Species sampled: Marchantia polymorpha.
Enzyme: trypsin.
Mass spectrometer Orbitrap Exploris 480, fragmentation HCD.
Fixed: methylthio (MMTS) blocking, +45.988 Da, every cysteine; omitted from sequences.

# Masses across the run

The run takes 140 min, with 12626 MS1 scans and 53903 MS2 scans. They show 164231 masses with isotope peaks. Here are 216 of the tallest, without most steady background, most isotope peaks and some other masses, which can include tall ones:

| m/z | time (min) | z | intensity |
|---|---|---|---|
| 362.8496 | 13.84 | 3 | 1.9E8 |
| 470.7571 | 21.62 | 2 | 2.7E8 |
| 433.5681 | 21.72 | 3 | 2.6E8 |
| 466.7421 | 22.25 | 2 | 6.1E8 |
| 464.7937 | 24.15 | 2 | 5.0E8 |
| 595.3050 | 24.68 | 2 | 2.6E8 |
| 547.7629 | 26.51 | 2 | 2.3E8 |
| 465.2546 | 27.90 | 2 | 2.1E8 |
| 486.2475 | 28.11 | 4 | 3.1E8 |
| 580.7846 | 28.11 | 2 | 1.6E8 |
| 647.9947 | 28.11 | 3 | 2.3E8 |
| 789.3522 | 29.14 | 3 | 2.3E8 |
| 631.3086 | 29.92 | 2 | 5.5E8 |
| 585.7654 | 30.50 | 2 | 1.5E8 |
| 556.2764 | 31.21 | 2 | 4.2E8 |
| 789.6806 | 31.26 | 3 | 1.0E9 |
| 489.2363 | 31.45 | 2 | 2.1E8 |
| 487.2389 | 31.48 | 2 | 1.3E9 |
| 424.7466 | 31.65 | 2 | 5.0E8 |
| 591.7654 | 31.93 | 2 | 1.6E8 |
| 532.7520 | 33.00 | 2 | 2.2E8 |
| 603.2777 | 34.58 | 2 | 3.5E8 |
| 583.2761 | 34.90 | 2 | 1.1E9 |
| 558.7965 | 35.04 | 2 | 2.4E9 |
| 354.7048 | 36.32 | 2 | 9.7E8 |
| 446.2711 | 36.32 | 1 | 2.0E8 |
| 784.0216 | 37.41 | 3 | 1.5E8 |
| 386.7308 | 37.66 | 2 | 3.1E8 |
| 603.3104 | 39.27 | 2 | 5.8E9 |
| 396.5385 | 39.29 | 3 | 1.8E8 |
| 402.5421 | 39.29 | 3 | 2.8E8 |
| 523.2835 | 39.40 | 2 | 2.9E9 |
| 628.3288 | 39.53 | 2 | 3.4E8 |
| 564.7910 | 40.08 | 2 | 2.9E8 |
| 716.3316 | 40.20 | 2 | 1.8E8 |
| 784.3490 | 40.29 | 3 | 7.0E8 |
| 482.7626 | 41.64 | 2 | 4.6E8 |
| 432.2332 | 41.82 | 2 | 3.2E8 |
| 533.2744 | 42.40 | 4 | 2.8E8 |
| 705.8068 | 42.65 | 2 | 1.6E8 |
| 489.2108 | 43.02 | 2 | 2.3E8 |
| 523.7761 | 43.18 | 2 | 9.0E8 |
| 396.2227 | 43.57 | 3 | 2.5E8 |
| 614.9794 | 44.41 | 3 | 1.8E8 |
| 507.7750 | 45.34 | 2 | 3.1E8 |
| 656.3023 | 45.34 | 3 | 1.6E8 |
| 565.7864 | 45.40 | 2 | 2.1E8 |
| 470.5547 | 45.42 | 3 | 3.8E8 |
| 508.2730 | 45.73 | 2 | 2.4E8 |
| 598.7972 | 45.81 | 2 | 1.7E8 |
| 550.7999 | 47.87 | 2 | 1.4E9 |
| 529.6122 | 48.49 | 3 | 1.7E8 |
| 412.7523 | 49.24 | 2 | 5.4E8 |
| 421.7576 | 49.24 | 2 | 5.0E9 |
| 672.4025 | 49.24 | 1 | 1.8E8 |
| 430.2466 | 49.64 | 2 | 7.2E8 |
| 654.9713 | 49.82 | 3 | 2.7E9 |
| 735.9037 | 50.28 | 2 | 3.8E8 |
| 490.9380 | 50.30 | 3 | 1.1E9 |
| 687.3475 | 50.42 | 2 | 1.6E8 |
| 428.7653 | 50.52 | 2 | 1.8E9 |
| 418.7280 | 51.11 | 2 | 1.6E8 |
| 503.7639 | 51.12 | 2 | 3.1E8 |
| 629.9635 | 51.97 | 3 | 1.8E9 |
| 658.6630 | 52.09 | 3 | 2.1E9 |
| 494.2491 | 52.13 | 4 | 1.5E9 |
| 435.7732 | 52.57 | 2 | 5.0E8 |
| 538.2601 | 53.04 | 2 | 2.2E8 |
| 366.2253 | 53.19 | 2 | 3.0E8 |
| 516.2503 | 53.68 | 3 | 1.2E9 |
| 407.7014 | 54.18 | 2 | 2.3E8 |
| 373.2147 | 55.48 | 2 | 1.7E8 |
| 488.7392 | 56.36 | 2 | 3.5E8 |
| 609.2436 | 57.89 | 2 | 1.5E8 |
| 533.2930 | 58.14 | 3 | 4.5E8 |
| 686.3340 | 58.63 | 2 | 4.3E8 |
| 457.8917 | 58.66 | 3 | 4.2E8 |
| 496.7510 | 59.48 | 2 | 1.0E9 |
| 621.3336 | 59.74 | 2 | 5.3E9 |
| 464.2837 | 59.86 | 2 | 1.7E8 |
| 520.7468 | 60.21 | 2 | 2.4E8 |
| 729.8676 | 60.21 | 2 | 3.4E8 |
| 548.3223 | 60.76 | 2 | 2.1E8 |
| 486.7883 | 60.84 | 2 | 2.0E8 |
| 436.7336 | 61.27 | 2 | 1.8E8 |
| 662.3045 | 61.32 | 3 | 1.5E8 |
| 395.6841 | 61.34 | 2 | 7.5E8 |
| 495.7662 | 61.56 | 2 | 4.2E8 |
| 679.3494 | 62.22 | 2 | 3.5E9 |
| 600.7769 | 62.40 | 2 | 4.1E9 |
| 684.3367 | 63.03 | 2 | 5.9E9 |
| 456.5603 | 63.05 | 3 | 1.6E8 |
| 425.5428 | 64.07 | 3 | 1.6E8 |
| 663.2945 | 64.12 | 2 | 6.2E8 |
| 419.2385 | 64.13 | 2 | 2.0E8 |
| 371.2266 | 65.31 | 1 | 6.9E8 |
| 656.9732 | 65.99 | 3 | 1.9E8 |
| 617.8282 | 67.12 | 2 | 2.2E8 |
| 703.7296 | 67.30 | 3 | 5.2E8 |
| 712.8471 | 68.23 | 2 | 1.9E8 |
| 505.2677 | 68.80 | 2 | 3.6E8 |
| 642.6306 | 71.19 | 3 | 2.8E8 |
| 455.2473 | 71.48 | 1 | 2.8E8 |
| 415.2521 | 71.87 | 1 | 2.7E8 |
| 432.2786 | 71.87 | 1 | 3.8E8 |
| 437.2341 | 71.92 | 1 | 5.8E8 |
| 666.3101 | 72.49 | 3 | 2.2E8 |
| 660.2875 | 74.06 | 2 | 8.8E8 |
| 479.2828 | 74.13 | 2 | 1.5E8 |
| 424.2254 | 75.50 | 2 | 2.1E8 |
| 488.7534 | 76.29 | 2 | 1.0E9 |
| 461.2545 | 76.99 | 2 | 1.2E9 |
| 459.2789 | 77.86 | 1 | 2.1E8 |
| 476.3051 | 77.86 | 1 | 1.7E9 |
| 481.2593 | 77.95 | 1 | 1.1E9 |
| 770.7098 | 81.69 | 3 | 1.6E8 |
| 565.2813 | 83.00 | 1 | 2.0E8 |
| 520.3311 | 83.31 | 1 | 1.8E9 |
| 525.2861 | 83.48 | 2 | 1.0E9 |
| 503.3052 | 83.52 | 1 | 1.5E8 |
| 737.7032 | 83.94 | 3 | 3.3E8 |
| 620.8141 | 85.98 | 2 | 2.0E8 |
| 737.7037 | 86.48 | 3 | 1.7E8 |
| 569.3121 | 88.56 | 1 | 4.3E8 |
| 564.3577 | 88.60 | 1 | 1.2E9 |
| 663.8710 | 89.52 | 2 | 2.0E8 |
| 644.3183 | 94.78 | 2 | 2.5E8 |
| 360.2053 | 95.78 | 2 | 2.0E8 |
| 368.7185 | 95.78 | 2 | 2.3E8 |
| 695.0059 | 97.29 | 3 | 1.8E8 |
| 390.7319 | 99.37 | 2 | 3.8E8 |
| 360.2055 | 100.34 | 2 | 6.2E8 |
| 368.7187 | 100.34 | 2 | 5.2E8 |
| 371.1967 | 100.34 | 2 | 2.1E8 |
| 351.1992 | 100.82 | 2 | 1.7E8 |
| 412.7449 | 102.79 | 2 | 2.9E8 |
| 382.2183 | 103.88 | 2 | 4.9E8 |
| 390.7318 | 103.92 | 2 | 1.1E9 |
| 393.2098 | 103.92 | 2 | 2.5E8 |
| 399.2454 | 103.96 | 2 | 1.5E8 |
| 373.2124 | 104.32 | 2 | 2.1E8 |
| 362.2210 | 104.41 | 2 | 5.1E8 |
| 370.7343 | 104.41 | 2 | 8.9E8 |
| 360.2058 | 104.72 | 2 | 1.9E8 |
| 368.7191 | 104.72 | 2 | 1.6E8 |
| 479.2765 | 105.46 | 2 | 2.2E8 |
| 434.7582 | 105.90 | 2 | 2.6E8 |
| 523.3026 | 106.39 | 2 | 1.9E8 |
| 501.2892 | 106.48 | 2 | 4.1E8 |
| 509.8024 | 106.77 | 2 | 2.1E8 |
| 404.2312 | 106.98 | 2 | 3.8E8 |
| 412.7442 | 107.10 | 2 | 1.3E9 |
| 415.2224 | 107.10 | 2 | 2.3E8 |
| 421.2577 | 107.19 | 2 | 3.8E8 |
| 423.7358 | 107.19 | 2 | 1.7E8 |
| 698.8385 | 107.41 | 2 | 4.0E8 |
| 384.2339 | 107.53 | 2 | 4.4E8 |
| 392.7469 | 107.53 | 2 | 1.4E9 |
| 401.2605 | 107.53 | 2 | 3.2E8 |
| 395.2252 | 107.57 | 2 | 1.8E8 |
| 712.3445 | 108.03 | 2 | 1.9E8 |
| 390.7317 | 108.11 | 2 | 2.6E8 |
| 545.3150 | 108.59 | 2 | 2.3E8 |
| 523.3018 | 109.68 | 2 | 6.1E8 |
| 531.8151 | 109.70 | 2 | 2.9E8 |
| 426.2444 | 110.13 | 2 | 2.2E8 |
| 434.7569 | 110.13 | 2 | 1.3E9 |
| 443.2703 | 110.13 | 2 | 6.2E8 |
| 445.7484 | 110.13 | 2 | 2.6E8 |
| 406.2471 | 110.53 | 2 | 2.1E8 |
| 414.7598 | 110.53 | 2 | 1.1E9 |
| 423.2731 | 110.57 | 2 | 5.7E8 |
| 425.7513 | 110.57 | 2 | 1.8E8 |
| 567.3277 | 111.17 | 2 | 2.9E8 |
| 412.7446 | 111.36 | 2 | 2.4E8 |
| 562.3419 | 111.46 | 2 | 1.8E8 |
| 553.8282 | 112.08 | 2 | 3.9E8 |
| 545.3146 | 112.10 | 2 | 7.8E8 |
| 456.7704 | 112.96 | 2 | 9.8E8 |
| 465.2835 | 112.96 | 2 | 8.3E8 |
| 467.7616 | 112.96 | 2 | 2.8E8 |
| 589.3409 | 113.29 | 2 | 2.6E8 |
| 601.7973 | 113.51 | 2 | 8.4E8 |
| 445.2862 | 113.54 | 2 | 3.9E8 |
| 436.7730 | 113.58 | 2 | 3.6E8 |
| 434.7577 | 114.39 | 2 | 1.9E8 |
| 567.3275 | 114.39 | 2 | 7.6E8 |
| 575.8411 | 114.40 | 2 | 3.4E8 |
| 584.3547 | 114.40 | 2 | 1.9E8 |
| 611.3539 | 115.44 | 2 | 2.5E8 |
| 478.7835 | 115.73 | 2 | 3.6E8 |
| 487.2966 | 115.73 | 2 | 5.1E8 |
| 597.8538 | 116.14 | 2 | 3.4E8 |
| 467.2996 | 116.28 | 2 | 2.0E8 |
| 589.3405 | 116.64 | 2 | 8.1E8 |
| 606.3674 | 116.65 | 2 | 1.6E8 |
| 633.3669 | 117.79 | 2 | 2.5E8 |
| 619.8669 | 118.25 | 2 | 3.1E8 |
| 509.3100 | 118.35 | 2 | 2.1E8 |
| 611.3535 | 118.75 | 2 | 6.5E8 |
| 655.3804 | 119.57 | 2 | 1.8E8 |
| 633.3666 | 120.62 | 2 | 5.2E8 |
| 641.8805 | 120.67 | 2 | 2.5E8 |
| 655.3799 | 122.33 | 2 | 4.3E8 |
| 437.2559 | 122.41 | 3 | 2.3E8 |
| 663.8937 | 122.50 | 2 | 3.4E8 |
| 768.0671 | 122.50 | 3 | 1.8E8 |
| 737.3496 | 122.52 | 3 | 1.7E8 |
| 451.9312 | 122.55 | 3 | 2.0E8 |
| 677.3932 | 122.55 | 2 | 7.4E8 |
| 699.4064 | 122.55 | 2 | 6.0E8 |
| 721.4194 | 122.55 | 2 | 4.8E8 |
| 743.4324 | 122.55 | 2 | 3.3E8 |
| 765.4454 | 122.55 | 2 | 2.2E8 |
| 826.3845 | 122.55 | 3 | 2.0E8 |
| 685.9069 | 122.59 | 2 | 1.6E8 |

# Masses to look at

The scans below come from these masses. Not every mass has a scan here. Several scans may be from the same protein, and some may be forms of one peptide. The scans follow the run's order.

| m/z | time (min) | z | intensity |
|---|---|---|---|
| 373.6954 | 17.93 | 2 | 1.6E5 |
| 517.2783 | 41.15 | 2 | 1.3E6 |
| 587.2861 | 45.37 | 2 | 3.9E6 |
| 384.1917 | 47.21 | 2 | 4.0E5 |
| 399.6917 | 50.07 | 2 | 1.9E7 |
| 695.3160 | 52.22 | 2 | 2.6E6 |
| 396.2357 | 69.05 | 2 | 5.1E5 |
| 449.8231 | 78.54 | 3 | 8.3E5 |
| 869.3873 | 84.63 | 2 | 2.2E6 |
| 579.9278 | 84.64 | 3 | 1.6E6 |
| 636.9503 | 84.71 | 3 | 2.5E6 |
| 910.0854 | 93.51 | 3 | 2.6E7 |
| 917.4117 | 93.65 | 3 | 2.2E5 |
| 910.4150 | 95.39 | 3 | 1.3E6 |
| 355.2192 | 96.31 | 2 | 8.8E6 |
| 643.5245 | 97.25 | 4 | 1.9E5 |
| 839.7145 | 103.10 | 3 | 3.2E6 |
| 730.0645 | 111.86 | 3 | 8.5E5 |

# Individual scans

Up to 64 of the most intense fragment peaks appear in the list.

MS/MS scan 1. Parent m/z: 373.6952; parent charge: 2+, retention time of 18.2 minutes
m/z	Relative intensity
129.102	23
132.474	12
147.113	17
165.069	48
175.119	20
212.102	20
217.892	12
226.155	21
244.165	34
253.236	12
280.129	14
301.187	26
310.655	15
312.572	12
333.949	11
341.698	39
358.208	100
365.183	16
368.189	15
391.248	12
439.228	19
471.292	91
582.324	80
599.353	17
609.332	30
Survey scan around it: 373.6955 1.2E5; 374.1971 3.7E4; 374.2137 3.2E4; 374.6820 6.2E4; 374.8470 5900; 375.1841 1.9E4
Peak assignments:
y3: 358.208
y4: 471.292
y6-NH3: 582.324
prec-CH4SO 2+: 341.698
y2: 244.165
y1-H2O: 129.102
y2-H2O: 226.155
b3-CH4SO: 212.102
b5-CH4SO: 439.228
y6: 599.353
y1: 147.113
prec-NH3 2+: 365.183
Matches: {"M[Oxidation]AGLNPK": "98%"}
Source protein: Thaumatin-like protein (AXG93_4202s1120, A0A176WFW7)

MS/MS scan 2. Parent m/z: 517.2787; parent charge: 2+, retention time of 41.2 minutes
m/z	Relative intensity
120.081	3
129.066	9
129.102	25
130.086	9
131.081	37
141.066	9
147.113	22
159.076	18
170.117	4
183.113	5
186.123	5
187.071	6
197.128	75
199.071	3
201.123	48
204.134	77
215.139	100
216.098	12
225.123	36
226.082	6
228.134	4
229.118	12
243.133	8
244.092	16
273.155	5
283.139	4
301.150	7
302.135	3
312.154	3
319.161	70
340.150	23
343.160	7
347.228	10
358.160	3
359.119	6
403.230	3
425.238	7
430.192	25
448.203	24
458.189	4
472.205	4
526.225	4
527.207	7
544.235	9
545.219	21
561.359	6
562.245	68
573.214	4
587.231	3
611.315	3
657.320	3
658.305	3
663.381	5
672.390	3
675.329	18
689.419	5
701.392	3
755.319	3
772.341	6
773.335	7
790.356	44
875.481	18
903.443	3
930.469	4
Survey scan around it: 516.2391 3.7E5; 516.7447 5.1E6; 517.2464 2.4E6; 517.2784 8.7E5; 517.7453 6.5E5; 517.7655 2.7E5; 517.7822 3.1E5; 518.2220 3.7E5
Peak assignments:
a2: 131.081
y1-H2O: 129.102
y1: 147.113
y8: 875.481
b2: 159.076
b3: 216.098
y3: 347.228
b2-H2O: 141.066
y1-NH3: 130.086
y5: 561.359
y6: 689.419
y6-NH3: 672.390
Matches: {"SAGEQTISLK": "90%"}
Source protein: Large ribosomal subunit protein uL4c (AXG93_461s1150, A0A176VDM4)

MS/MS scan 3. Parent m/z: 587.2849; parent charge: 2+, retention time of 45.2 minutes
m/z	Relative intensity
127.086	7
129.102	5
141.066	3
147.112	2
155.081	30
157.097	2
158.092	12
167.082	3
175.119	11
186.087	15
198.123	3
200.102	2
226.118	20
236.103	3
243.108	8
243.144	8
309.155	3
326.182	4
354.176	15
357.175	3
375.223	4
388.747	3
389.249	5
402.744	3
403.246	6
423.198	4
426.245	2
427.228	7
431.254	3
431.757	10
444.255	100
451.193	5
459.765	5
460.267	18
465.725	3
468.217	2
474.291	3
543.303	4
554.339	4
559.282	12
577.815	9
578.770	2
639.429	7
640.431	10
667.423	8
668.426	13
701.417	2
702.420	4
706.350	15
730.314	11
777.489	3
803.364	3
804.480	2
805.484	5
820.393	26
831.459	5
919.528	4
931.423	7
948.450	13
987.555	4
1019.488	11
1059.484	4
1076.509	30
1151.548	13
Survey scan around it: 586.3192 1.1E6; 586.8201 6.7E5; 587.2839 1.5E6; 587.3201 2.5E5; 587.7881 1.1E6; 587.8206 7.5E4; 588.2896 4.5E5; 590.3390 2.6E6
Peak assignments:
y4: 444.255
b2: 155.081
y10: 1076.509
y7: 820.393
b3: 226.118
b4: 354.176
y6: 706.350
y8: 948.450
y1-NH3: 158.092
y5: 559.282
y1: 175.119
b7: 730.314
y9: 1019.488
int. QN: 243.108
y8-NH3: 931.423
a2: 127.086
y4-NH3: 427.228
b5-NH3: 451.193
y10-NH3: 1059.484
a4: 326.182
y7-NH3: 803.364
a3: 198.123
y8-H2O 2+: 465.725
y4-H2O: 426.245
b5: 468.217
int. AQ: 200.102
prec-NH3 2+: 578.770
Matches: {"PGAQNFDPTAR": "99%"}
Source protein: Ribulose bisphosphate carboxylase/oxygenase activase, chloroplastic (AXG93_3242s1460, A0A176WIP6)

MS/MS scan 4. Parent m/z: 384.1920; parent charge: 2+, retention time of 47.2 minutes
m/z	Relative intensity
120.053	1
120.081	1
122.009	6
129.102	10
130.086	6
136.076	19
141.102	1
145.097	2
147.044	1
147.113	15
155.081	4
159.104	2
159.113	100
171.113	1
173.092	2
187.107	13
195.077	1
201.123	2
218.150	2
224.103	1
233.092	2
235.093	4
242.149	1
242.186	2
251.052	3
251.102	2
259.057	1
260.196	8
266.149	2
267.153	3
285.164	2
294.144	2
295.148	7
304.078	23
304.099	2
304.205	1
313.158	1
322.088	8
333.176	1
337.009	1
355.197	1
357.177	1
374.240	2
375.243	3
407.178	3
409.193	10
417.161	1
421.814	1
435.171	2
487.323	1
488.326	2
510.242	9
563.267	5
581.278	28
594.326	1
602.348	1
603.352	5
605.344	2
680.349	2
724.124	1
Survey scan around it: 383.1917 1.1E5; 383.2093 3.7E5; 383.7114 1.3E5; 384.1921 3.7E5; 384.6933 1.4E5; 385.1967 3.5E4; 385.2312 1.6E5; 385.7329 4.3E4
Peak assignments:
a2: 159.113
y5: 581.278
int. ATC-H2O: 304.078
y1: 147.113
b2: 187.107
y1-H2O: 129.102
y3: 409.193
y4: 510.242
int. ATC: 322.088
y2: 260.196
y1-NH3: 130.086
y5-H2O: 563.267
int. AT-H2O: 155.081
int. TC: 251.052
int. AT: 173.092
int. ATCL: 435.171
y2-H2O: 242.186
y6: 680.349
int. AT-CO: 145.097
int. VA: 171.113
Matches: {"SVATCLK": "99%"}
Source protein: Amine oxidase domain-containing protein (AXG93_1988s1270, A0A176VX22)

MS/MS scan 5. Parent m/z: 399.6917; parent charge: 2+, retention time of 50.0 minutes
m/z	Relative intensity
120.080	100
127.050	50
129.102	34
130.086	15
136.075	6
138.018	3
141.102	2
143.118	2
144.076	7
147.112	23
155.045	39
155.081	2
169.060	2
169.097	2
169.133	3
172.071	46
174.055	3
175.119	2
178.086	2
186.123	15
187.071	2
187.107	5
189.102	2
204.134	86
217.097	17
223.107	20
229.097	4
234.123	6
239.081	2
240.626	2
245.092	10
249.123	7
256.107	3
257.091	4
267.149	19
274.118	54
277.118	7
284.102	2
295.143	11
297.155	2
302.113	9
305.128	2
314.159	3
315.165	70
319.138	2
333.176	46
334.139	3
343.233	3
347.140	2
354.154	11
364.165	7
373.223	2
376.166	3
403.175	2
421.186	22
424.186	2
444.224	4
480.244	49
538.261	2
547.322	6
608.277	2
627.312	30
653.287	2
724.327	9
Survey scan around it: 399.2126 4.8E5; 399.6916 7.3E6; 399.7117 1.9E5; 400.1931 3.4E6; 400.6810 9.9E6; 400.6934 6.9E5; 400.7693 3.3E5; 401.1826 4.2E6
Peak assignments:
immonium F: 120.080
y2: 204.134
y3-H2O: 315.165
y4: 480.244
y3: 333.176
b2: 172.071
b2-NH3: 155.045
y1-H2O: 129.102
y5: 627.312
y1: 147.112
int. FF-CO: 267.149
y2-H2O: 186.123
y1-NH3: 130.086
int. FF: 295.143
b3-NH3: 302.113
y6-NH3: 724.327
int. FE-CO: 249.123
a2: 144.076
int. FE: 277.118
y2-NH3: 187.107
int. FEG: 334.139
y5 2+: 314.159
int. FFE: 424.186
b3: 319.138
y4 2+: 240.626
int. EG-H2O: 169.060
int. EG: 187.071
Matches: {"GNFFEGK": "98%"}
Source protein: Ribulose bisphosphate carboxylase/oxygenase activase, chloroplastic (AXG93_3242s1460, A0A176WIP6)

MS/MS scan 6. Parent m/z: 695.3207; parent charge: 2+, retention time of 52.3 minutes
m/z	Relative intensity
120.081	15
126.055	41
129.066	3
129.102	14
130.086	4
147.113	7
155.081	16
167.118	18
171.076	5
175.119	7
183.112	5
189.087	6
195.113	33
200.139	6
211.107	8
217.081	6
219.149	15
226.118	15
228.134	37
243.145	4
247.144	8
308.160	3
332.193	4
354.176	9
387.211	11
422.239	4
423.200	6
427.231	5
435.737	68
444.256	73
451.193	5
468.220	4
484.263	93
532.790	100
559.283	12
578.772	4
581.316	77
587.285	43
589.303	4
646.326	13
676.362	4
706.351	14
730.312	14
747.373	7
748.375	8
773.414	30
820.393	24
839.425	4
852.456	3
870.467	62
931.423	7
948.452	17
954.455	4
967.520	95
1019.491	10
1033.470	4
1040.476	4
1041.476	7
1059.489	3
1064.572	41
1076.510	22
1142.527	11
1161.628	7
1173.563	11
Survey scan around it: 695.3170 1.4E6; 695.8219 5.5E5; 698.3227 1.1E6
Relative to scan 3, the neutral mass is about 216.07 Da heavier. Shared peaks include scan 3's y1, y4, y5, y6, y7, y8, y9 and y10.
Peak assignments:
y4: 444.256
y11 2+: 587.285
y7: 820.393
y10: 1076.510
y8: 948.452
int. PGA: 226.118
immonium F: 120.081
y6: 706.351
y5: 559.283
y11: 1173.563
y9: 1019.491
int. PGAQ: 354.176
y1: 175.119
y8-NH3: 931.423
b2: 217.081
a2: 189.087
y4-NH3: 427.231
y11-NH3 2+: 578.772
int. PGAQN: 468.220
y10-NH3: 1059.489
Matches: {"TDPGAQNFDPTAR": "99%"}
Source protein: Ribulose bisphosphate carboxylase/oxygenase activase, chloroplastic (AXG93_3242s1460, A0A176WIP6)

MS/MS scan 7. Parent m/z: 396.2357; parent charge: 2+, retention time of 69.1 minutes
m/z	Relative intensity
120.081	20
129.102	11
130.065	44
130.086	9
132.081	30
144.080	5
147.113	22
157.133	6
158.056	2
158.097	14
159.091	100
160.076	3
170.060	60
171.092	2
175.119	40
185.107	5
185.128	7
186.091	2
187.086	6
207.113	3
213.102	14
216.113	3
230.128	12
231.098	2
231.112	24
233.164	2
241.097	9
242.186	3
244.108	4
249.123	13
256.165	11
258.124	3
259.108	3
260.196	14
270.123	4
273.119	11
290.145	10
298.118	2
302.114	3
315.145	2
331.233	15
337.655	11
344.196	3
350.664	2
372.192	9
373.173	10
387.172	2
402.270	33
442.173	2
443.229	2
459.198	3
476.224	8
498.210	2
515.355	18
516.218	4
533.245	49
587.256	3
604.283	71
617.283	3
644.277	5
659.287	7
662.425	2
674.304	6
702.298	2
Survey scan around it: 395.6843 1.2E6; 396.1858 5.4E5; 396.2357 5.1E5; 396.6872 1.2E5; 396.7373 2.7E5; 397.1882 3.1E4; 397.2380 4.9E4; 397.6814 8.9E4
Peak assignments:
y4: 402.270
y1: 147.113
immonium F: 120.081
y5: 515.355
y3: 331.233
y2: 260.196
a2: 249.123
y1-H2O: 129.102
y1-NH3: 130.086
b3-H2O: 372.192
b2-H2O: 259.108
y2-H2O: 242.186
b4-H2O: 443.229
y6: 662.425
Matches: {"EFLAALK": "99%"}
Source protein: Large ribosomal subunit protein uL4c (AXG93_461s1150, A0A176VDM4)

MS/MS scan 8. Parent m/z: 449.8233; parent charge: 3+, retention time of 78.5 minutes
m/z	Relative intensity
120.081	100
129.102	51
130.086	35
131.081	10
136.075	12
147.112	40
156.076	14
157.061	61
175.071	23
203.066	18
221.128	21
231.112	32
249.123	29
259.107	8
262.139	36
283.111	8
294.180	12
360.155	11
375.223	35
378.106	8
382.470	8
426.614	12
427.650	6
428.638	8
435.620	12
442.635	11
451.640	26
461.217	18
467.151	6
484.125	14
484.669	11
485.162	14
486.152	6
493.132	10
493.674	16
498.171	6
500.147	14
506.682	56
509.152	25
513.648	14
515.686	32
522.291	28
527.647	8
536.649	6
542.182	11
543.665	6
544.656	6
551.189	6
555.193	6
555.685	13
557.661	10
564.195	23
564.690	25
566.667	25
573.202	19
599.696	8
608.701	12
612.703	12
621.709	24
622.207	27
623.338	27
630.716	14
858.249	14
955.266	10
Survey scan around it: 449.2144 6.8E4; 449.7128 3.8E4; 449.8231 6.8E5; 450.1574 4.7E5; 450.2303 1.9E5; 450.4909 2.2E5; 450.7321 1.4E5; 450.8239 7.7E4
Peak assignments:
immonium F: 120.081
y8-H2O 2+: 506.682
y1-H2O: 129.102
y1: 147.112
y1-NH3: 130.086
y8 2+: 515.686
y10-H2O 2+ iso1: 622.207
y9-NH3 2+: 564.690
y10-H2O 2+: 621.709
a2: 175.071
y9-H2O 2+: 564.195
y9 2+: 573.202
b2: 203.066
y10 2+: 630.716
immonium Y: 136.075
y2: 294.180
y9 3+: 382.470
y6-H2O 2+: 427.650
Matches: {"SDDGTCVYEFK with a calcium ion in place of two protons (+37.947 Da) (unlocalised)": "90%"}
Source protein: Ribulose bisphosphate carboxylase/oxygenase activase, chloroplastic (AXG93_3242s1460, A0A176WIP6)

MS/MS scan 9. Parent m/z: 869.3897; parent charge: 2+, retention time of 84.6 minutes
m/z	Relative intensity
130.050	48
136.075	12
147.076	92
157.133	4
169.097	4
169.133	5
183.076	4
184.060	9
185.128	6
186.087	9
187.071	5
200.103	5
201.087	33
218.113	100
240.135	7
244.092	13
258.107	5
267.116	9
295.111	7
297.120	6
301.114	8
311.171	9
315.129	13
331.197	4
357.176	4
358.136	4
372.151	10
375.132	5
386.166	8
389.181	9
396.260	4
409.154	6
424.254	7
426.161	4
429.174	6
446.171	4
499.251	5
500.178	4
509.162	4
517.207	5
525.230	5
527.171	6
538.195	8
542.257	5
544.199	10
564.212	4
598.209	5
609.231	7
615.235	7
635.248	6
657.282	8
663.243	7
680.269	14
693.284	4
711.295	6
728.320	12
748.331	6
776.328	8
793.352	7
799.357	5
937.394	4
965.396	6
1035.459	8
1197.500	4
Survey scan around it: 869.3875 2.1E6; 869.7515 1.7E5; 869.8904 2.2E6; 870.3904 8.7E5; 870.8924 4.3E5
Peak assignments:
y2: 218.113
y1: 147.076
y1-NH3: 130.050
y2-NH3: 201.087
b6: 680.269
int. NEA: 315.129
int. NE: 244.092
immonium Y: 136.075
int. DANA: 372.151
a2: 267.116
int. AN: 186.087
b7-NH3: 776.328
int. NEAA: 386.166
b4: 538.195
int. DAN: 301.114
b7: 793.352
b6-NH3: 663.243
b5: 609.231
b2: 295.111
b3: 409.154
int. NEA-H2O: 297.120
b9: 965.396
int. AL: 185.128
int. MNE: 375.132
int. DA: 187.071
y5-H2O: 499.251
y2-H2O: 200.103
int. ADA: 258.107
int. MNEA: 446.171
int. AL-CO: 157.133
y3: 331.197
int. GDAN: 358.136
int. ALGD: 357.176
Matches: {"YMNEAALGDANADAIAQ": "99%"}
Source protein: Ribulose bisphosphate carboxylase/oxygenase activase, chloroplastic (AXG93_3242s1460, A0A176WIP6)

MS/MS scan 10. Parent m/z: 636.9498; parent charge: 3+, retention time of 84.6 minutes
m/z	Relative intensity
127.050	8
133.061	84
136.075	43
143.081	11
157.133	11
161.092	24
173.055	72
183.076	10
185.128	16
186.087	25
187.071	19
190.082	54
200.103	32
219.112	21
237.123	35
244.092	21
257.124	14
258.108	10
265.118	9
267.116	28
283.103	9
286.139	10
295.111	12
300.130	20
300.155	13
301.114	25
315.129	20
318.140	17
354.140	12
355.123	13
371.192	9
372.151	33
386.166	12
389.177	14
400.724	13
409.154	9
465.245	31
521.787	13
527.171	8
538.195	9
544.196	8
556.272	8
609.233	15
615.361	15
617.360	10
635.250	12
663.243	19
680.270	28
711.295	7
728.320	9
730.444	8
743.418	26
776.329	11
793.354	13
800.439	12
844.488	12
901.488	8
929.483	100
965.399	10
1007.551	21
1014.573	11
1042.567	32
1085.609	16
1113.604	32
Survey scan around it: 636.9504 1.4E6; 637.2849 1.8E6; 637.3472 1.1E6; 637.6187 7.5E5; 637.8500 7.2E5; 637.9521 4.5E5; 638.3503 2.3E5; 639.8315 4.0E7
Against scan 9, this peptide measures about 171.06 Da heavier. The peaks in common include that scan's b2, b3, b4, b5, b6, b7 and b9. Moved by the same mass: scan 9's y1 to 318.140 (y3 here), y2 to 389.177 (y4 here).
Peak assignments:
y1: 133.061
y2-NH3: 173.055
y2: 190.082
immonium Y: 136.075
y4-NH3: 372.151
b6: 680.270
a2: 267.116
y3-NH3: 301.114
int. GDA: 244.092
int. NEA: 315.129
y3-H2O: 300.130
b6-NH3: 663.243
y3: 318.140
b5: 609.233
int. ANA: 257.124
y4: 389.177
int. DAI: 300.155
b7: 793.354
int. NEAA: 386.166
b2: 295.111
b7-NH3: 776.329
b9: 965.399
int. ADA: 258.108
int. LGD: 286.139
b3: 409.154
int. ADAI: 371.192
b4: 538.195
y6-NH3: 556.272
Matches: {"YMNEAALGDANADAIAQGN": "99%"}
Source protein: Ribulose bisphosphate carboxylase/oxygenase activase, chloroplastic (AXG93_3242s1460, A0A176WIP6)

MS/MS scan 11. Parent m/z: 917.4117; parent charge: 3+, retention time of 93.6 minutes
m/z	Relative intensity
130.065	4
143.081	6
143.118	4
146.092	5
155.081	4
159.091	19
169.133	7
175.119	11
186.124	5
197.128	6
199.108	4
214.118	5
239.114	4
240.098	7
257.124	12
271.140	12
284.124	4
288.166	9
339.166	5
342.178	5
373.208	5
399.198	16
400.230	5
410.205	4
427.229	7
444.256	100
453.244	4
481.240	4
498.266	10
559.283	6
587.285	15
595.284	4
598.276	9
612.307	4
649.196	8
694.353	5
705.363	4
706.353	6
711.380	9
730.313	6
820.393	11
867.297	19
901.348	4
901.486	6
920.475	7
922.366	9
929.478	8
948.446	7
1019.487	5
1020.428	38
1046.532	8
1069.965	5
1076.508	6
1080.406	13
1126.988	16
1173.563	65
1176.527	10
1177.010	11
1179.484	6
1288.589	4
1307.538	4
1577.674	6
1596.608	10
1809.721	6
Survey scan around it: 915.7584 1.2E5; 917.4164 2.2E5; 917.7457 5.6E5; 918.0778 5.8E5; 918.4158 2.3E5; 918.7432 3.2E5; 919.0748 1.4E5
Compared with scan 6, the neutral mass is about 1360.59 Da heavier. Shared peaks include that scan's y5, y6, y7, y8, y9, y10, y11 and y11 2+. Shifted by that mass: scan 6's b2 to 1577.674 (b15 here).
Peak assignments:
y4: 444.256
y11: 1173.563
y19 2+: 1020.428
y21 2+: 1126.988
b4: 399.198
y11 2+: 587.285
b3: 271.140
int. QQ: 257.124
y1: 175.119
y7: 820.393
b5: 498.266
y22 2+: 1176.527
b7: 711.380
y17 2+: 922.366
y8: 948.446
int. VP-CO: 169.133
y4-NH3: 427.229
y5: 559.283
b2: 143.081
b15: 1577.674
int. VP: 197.128
y6: 706.353
y10: 1076.508
y9: 1019.487
y20 2+: 1069.965
b7-NH3: 694.353
int. QVN: 342.178
y4-NH3 2+: 214.118
int. PT: 199.108
b6: 612.307
int. PG: 155.081
y12: 1288.589
b5-NH3: 481.240
b6-NH3: 595.284
Matches: {"AAQQVNVPVPEGCTDPGAQNFDPTAR, carrying a sodium ion in place of a proton (+21.982 Da) at an undetermined site": "90%"}
Source protein: Ribulose bisphosphate carboxylase/oxygenase activase, chloroplastic (AXG93_3242s1460, A0A176WIP6)

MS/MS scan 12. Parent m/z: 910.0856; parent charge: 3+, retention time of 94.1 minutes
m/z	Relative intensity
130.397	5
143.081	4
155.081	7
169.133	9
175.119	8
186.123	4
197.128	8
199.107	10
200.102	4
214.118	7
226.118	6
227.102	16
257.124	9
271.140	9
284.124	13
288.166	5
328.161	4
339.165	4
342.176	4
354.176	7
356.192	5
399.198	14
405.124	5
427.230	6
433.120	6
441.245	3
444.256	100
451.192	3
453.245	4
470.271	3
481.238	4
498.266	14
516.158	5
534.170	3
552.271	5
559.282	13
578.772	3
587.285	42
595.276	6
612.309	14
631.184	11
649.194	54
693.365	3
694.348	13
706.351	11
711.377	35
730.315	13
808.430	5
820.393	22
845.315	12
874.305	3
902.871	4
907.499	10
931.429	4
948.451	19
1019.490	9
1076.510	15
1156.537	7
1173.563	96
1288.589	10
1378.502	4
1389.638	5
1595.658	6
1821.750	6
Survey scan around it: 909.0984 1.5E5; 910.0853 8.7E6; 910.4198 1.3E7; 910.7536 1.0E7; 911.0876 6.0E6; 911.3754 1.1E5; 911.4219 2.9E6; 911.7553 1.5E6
Compared with scan 11, the neutral mass is about 21.98 Da lighter. Recurring here: scan 11's y6, y7, y8, y9, y10, y11, y11 2+ and y12.
Peak assignments:
y4: 444.256
y11: 1173.563
int. PEGCTD: 649.194
y11 2+: 587.285
b7: 711.377
y7: 820.393
y8: 948.451
int. PE: 227.102
y10: 1076.510
b5: 498.266
b4: 399.198
b6: 612.309
y5: 559.282
int. PEG: 284.124
b7-NH3: 694.348
y6: 706.351
int. PT: 199.107
b9: 907.499
y12: 1288.589
b3: 271.140
int. VP-CO: 169.133
int. QQ: 257.124
y9: 1019.490
y1: 175.119
int. VP: 197.128
int. PGAQ: 354.176
y11-NH3: 1156.537
int. PG: 155.081
y4-NH3 2+: 214.118
y17: 1821.750
b6-NH3: 595.276
y15: 1595.658
int. PGA: 226.118
y4-NH3: 427.230
int. PEGC: 433.120
y13: 1389.638
b8: 808.430
int. QQV: 356.192
int. AQQ: 328.161
y17-NH3 2+: 902.871
b2: 143.081
int. QVN: 342.176
b5-NH3: 481.238
int. AQ: 200.102
y8-NH3: 931.429
a5: 470.271
y11-NH3 2+: 578.772
int. PEGCT: 534.170
b7-H2O: 693.365
int. QVNV: 441.245
Matches: {"AAQQVNVPVPEGCTDPGAQNFDPTAR": "99%"}
Source protein: Ribulose bisphosphate carboxylase/oxygenase activase, chloroplastic (AXG93_3242s1460, A0A176WIP6)

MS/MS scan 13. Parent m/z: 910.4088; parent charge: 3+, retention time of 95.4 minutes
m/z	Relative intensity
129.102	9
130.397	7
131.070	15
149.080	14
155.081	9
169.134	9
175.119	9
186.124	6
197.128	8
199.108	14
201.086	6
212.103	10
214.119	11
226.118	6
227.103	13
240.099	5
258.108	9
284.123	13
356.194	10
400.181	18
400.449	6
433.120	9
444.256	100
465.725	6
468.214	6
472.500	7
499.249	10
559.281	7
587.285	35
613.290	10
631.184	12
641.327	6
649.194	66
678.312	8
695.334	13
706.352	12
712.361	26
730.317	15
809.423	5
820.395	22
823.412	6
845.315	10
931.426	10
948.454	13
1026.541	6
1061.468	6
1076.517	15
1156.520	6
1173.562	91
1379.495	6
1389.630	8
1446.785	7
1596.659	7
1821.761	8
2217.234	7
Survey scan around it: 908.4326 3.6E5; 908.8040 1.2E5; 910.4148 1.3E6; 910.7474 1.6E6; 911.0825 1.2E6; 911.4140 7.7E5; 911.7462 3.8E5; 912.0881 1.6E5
Relative to scan 12, the neutral mass is about 0.97 Da heavier. The peaks in common include scan 12's y6, y7, y8, y10, y11, y11 2+, y13 and y17. Moved by the same mass: that scan's b5 to 499.249, b6 to 613.290, b7 to 712.361.
Peak assignments:
y4: 444.256
y11: 1173.562
int. PEGCTD: 649.194
y11 2+: 587.285
b7: 712.361
y7: 820.395
b4: 400.181
y10: 1076.517
int. PT: 199.108
int. PE: 227.103
int. PEG: 284.123
y8: 948.454
y6: 706.352
y4-NH3 2+: 214.119
b5: 499.249
y8-NH3: 931.426
b6: 613.290
int. Q[Deamidated]Q: 258.108
int. PEGC: 433.120
int. VP-CO: 169.134
y1: 175.119
int. PG: 155.081
y17: 1821.761
y13: 1389.630
int. VP: 197.128
y5: 559.281
int. PGA: 226.118
int. AQ[Deamidated]: 201.086
y8-H2O 2+: 465.725
b8: 809.423
Matches: {"AAQ[Deamidated]QVNVPVPEGCTDPGAQNFDPTAR": "50%", "AAQQ[Deamidated]VNVPVPEGCTDPGAQNFDPTAR": "45%"}
Source protein: Ribulose bisphosphate carboxylase/oxygenase activase, chloroplastic (AXG93_3242s1460, A0A176WIP6)

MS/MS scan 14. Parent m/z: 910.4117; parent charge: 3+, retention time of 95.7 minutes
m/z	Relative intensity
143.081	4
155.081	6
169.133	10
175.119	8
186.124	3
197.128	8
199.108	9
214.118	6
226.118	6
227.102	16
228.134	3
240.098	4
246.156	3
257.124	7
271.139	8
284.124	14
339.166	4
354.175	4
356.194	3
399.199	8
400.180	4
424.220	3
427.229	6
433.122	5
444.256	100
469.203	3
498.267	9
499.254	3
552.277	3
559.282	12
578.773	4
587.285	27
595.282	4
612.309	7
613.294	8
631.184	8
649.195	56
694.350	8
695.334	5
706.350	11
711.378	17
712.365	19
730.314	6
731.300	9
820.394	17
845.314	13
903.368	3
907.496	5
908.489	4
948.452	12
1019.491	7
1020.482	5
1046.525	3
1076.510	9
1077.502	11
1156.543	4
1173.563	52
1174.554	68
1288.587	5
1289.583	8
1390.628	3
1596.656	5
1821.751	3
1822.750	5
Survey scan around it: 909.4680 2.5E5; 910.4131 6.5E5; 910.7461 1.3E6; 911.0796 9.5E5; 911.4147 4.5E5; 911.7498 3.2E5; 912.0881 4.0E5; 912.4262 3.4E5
Peak assignments:
y4: 444.256
int. PEGCTD: 649.195
y11: 1173.563
y11 2+: 587.285
b7: 712.365
y7: 820.394
int. PE: 227.102
int. PEG: 284.124
y8: 948.452
y5: 559.282
y6: 706.350
int. VP-CO: 169.133
y10: 1076.510
int. PT: 199.108
b5: 498.267
y12 iso1: 1289.583
b4: 399.199
b7-H2O: 694.350
y1: 175.119
b6: 613.294
int. VP: 197.128
b3: 271.139
y9: 1019.491
int. QQ: 257.124
int. PG: 155.081
y4-NH3: 427.229
int. PGA: 226.118
y4-NH3 2+: 214.118
int. PEGC: 433.122
y17 iso1: 1822.750
y12: 1288.587
b9: 908.489
int. PGAQ: 354.175
y11-NH3 2+: 578.773
y11-NH3: 1156.543
b6-H2O: 595.282
b2: 143.081
y2: 246.156
y17: 1821.751
int. QV: 228.134
int. QQV: 356.194
Matches: {"AAQQVN[Deamidated]VPVPEGCTDPGAQNFDPTAR": "25%", "other": "75%"}
Source protein: Ribulose bisphosphate carboxylase/oxygenase activase, chloroplastic (AXG93_3242s1460, A0A176WIP6), if the peptide is right

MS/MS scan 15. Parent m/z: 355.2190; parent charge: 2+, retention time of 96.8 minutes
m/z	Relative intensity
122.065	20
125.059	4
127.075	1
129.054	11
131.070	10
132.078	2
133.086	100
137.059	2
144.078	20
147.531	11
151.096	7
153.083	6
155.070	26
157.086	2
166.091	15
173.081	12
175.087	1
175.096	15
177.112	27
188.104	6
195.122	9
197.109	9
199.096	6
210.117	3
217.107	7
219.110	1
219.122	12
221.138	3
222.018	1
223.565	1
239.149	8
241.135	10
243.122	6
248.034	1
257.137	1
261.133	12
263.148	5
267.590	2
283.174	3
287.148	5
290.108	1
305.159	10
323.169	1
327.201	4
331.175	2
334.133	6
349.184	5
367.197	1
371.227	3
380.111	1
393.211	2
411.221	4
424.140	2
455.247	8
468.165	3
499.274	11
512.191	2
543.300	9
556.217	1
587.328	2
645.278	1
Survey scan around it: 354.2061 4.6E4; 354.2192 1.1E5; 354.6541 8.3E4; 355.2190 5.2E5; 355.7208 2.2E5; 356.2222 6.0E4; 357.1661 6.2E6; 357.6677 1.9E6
Peak assignments: none
Matches: no confident match

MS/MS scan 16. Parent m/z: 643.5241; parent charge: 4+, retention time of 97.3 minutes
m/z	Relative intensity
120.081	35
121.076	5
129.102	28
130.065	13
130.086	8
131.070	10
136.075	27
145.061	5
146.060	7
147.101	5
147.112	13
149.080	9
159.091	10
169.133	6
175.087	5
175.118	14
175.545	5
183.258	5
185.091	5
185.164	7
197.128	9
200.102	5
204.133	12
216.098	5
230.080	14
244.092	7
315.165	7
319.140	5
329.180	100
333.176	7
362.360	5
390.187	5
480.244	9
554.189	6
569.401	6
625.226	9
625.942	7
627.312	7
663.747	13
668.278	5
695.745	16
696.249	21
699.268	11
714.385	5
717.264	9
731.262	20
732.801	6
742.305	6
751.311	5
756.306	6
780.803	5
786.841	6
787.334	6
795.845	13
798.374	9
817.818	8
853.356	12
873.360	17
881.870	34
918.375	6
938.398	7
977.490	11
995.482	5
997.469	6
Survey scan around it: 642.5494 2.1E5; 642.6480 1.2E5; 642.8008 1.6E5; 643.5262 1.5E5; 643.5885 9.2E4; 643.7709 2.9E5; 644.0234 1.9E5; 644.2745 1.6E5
Relative to scan 5, the neutral mass is about 1772.70 Da heavier. Recurring here: scan 5's y1, y2, y3, y4 and y5.
Peak assignments:
immonium F: 120.081
y17 2+: 881.870
y1-H2O: 129.102
immonium Y: 136.075
y17-NH3 2+: 873.360
y1: 147.112
y15 2+: 795.845
y2: 204.133
y16 2+: 853.356
b5: 625.226
y7: 798.374
y4: 480.244
y1-NH3: 130.086
y3-H2O: 315.165
y3: 333.176
int. GDA: 244.092
y5: 627.312
y15-H2O 2+: 786.841
y15-NH3 2+: 787.334
b4: 554.189
y9: 997.469
int. GNF: 319.140
Matches: {"YM[Oxidation]NEAALGDANADAIAQGNFFEGK with a calcium ion in place of two protons (+37.947 Da) (unlocalised)": "90%"}
Source protein: Ribulose bisphosphate carboxylase/oxygenase activase, chloroplastic (AXG93_3242s1460, A0A176WIP6)

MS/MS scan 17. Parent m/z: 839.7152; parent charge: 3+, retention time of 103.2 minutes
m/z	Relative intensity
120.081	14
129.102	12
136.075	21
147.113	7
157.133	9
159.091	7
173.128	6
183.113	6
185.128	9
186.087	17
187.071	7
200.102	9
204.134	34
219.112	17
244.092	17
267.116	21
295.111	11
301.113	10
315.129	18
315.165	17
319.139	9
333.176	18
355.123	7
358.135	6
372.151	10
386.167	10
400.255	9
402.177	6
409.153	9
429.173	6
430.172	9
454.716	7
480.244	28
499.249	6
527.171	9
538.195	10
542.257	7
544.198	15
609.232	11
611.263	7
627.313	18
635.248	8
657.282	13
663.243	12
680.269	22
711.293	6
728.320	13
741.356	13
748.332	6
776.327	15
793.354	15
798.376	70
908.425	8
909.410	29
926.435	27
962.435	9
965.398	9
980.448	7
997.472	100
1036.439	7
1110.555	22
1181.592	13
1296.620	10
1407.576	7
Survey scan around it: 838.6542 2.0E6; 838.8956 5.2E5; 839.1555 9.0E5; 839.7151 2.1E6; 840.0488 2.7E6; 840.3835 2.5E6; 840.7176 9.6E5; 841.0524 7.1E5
Against scan 10, the neutral mass is about 608.30 Da heavier. Shared peaks include scan 10's b2, b3, b4, b5, b6, b7 and b9. Shifted by that mass: scan 10's y1 to 741.356 (y6 here), y2 to 798.376 (y7 here), y3 to 926.435 (y8 here), y4 to 997.472 (y9 here).
Peak assignments:
y9: 997.472
y7: 798.376
y2: 204.134
y8-NH3: 909.410
y4: 480.244
y8: 926.435
b6: 680.269
y10: 1110.555
a2: 267.116
immonium Y: 136.075
y3: 333.176
int. NEA: 315.129
y5: 627.313
int. AN: 186.087
int. NE: 244.092
y3-H2O: 315.165
b7-NH3: 776.327
b7: 793.354
immonium F: 120.081
y6: 741.356
y11: 1181.592
b6-NH3: 663.243
y1-H2O: 129.102
b2: 295.111
b5: 609.232
y12: 1296.620
int. DANA: 372.151
int. NEAA: 386.167
b4: 538.195
int. DAN: 301.113
int. GNF: 319.139
int. AQ: 200.102
b9: 965.398
int. AL: 185.128
b3: 409.153
int. AL-CO: 157.133
y8-H2O: 908.425
y1: 147.113
int. DA: 187.071
y9-NH3: 980.448
b14: 1407.576
b10: 1036.439
y8-H2O 2+: 454.716
int. GDAN: 358.135
Matches: {"YMNEAALGDANADAIAQGNFFEGK": "99%"}
Source protein: Ribulose bisphosphate carboxylase/oxygenase activase, chloroplastic (AXG93_3242s1460, A0A176WIP6)

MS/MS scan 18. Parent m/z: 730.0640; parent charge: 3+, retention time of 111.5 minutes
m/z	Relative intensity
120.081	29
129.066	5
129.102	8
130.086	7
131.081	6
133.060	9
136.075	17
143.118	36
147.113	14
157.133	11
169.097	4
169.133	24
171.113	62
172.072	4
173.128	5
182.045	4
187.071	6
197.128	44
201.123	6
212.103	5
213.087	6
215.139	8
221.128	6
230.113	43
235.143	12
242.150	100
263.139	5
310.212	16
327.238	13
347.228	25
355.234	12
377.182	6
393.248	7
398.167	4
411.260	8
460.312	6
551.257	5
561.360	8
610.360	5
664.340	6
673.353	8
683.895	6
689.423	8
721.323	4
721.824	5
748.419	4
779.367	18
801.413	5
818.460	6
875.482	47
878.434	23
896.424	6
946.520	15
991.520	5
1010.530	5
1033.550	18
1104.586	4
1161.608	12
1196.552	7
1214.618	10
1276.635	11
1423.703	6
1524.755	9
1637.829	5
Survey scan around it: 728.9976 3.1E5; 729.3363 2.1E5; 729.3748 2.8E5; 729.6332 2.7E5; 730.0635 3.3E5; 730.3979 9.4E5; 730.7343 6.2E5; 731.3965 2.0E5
Against scan 2, this peptide measures about 1154.63 Da heavier. Recurring here: scan 2's y1, y3, y5, y6 and y8.
Peak assignments:
b3: 242.150
b2: 171.113
y8: 875.482
int. PV: 197.128
int. QT: 230.113
a2: 143.118
immonium F: 120.081
y3: 347.228
int. PV-CO: 169.133
y10: 1033.550
int. IPV: 310.212
y9: 946.520
y1: 147.113
a4: 327.238
b4: 355.234
y12: 1161.608
y13: 1276.635
y15: 1524.755
y5: 561.360
int. PVITFD: 673.353
y6: 689.423
int. IT: 215.139
int. PVIT: 411.260
y1-H2O: 129.102
y1-NH3: 130.086
y14: 1423.703
int. GE: 187.071
y7: 818.460
y4: 460.312
int. IS: 201.123
y16: 1637.829
int. IS-CO: 173.128
int. GA: 129.066
int. QT-H2O: 212.103
y11: 1104.586
Matches: {"AVAIPVITFDGASAGEQTISLK": "99%"}
Source protein: Large ribosomal subunit protein uL4c (AXG93_461s1150, A0A176VDM4)

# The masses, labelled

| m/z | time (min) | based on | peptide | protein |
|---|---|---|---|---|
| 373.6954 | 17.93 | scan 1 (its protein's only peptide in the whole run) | M[Oxidation]AGLNPK | Thaumatin-like protein (A0A176WFW7) (rests on one peptide) |
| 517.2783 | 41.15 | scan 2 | SAGEQTISLK | Large ribosomal subunit protein uL4c (A0A176VDM4) |
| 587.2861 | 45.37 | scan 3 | PGAQNFDPTAR | Ribulose bisphosphate carboxylase/oxygenase activase, chloroplastic (A0A176WIP6) |
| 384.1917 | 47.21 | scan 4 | SVATCLK | Amine oxidase domain-containing protein (A0A176VX22) |
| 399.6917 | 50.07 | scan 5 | GNFFEGK | Ribulose bisphosphate carboxylase/oxygenase activase, chloroplastic (A0A176WIP6) |
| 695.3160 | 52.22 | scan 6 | TDPGAQNFDPTAR | Ribulose bisphosphate carboxylase/oxygenase activase, chloroplastic (A0A176WIP6) |
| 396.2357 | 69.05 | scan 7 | EFLAALK | Large ribosomal subunit protein uL4c (A0A176VDM4) |
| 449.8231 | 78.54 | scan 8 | SDDGTCVYEFK with a calcium ion in place of two protons (+37.947 Da) (unlocalised) | Ribulose bisphosphate carboxylase/oxygenase activase, chloroplastic (A0A176WIP6) |
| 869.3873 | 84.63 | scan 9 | YMNEAALGDANADAIAQ | Ribulose bisphosphate carboxylase/oxygenase activase, chloroplastic (A0A176WIP6) |
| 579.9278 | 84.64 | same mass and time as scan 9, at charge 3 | YMNEAALGDANADAIAQ | Ribulose bisphosphate carboxylase/oxygenase activase, chloroplastic (A0A176WIP6) |
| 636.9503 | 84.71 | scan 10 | YMNEAALGDANADAIAQGN | Ribulose bisphosphate carboxylase/oxygenase activase, chloroplastic (A0A176WIP6) |
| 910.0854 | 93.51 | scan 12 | AAQQVNVPVPEGCTDPGAQNFDPTAR | Ribulose bisphosphate carboxylase/oxygenase activase, chloroplastic (A0A176WIP6) |
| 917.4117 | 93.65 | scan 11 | AAQQVNVPVPEGCTDPGAQNFDPTAR plus a sodium ion in place of a proton (+21.982 Da), site not determined | Ribulose bisphosphate carboxylase/oxygenase activase, chloroplastic (A0A176WIP6) |
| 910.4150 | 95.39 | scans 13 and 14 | AAQ[Deamidated]QVNVPVPEGCTDPGAQNFDPTAR (site uncertain) | Ribulose bisphosphate carboxylase/oxygenase activase, chloroplastic (A0A176WIP6) |
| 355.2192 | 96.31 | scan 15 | unknown | - |
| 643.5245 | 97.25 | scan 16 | YM[Oxidation]NEAALGDANADAIAQGNFFEGK and a calcium ion in place of two protons (+37.947 Da), position not fixed by the fragments | Ribulose bisphosphate carboxylase/oxygenase activase, chloroplastic (A0A176WIP6) |
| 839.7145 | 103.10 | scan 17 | YMNEAALGDANADAIAQGNFFEGK | Ribulose bisphosphate carboxylase/oxygenase activase, chloroplastic (A0A176WIP6) |
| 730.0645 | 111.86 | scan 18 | AVAIPVITFDGASAGEQTISLK | Large ribosomal subunit protein uL4c (A0A176VDM4) |

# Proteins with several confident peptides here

- Scans 2, 7 and 18: 3 peptides of Large ribosomal subunit protein uL4c (AXG93_461s1150, A0A176VDM4). These scans cover residues 57-78 and 194-200 of its 315 residues.
- Scans 3, 5, 6, 8, 9, 10, 11, 12, 13, 16 and 17: 8 peptides of Ribulose bisphosphate carboxylase/oxygenase activase, chloroplastic (AXG93_3242s1460, A0A176WIP6). These scans cover residues 417-477 of its 479 residues. Scan 14 may belong here too.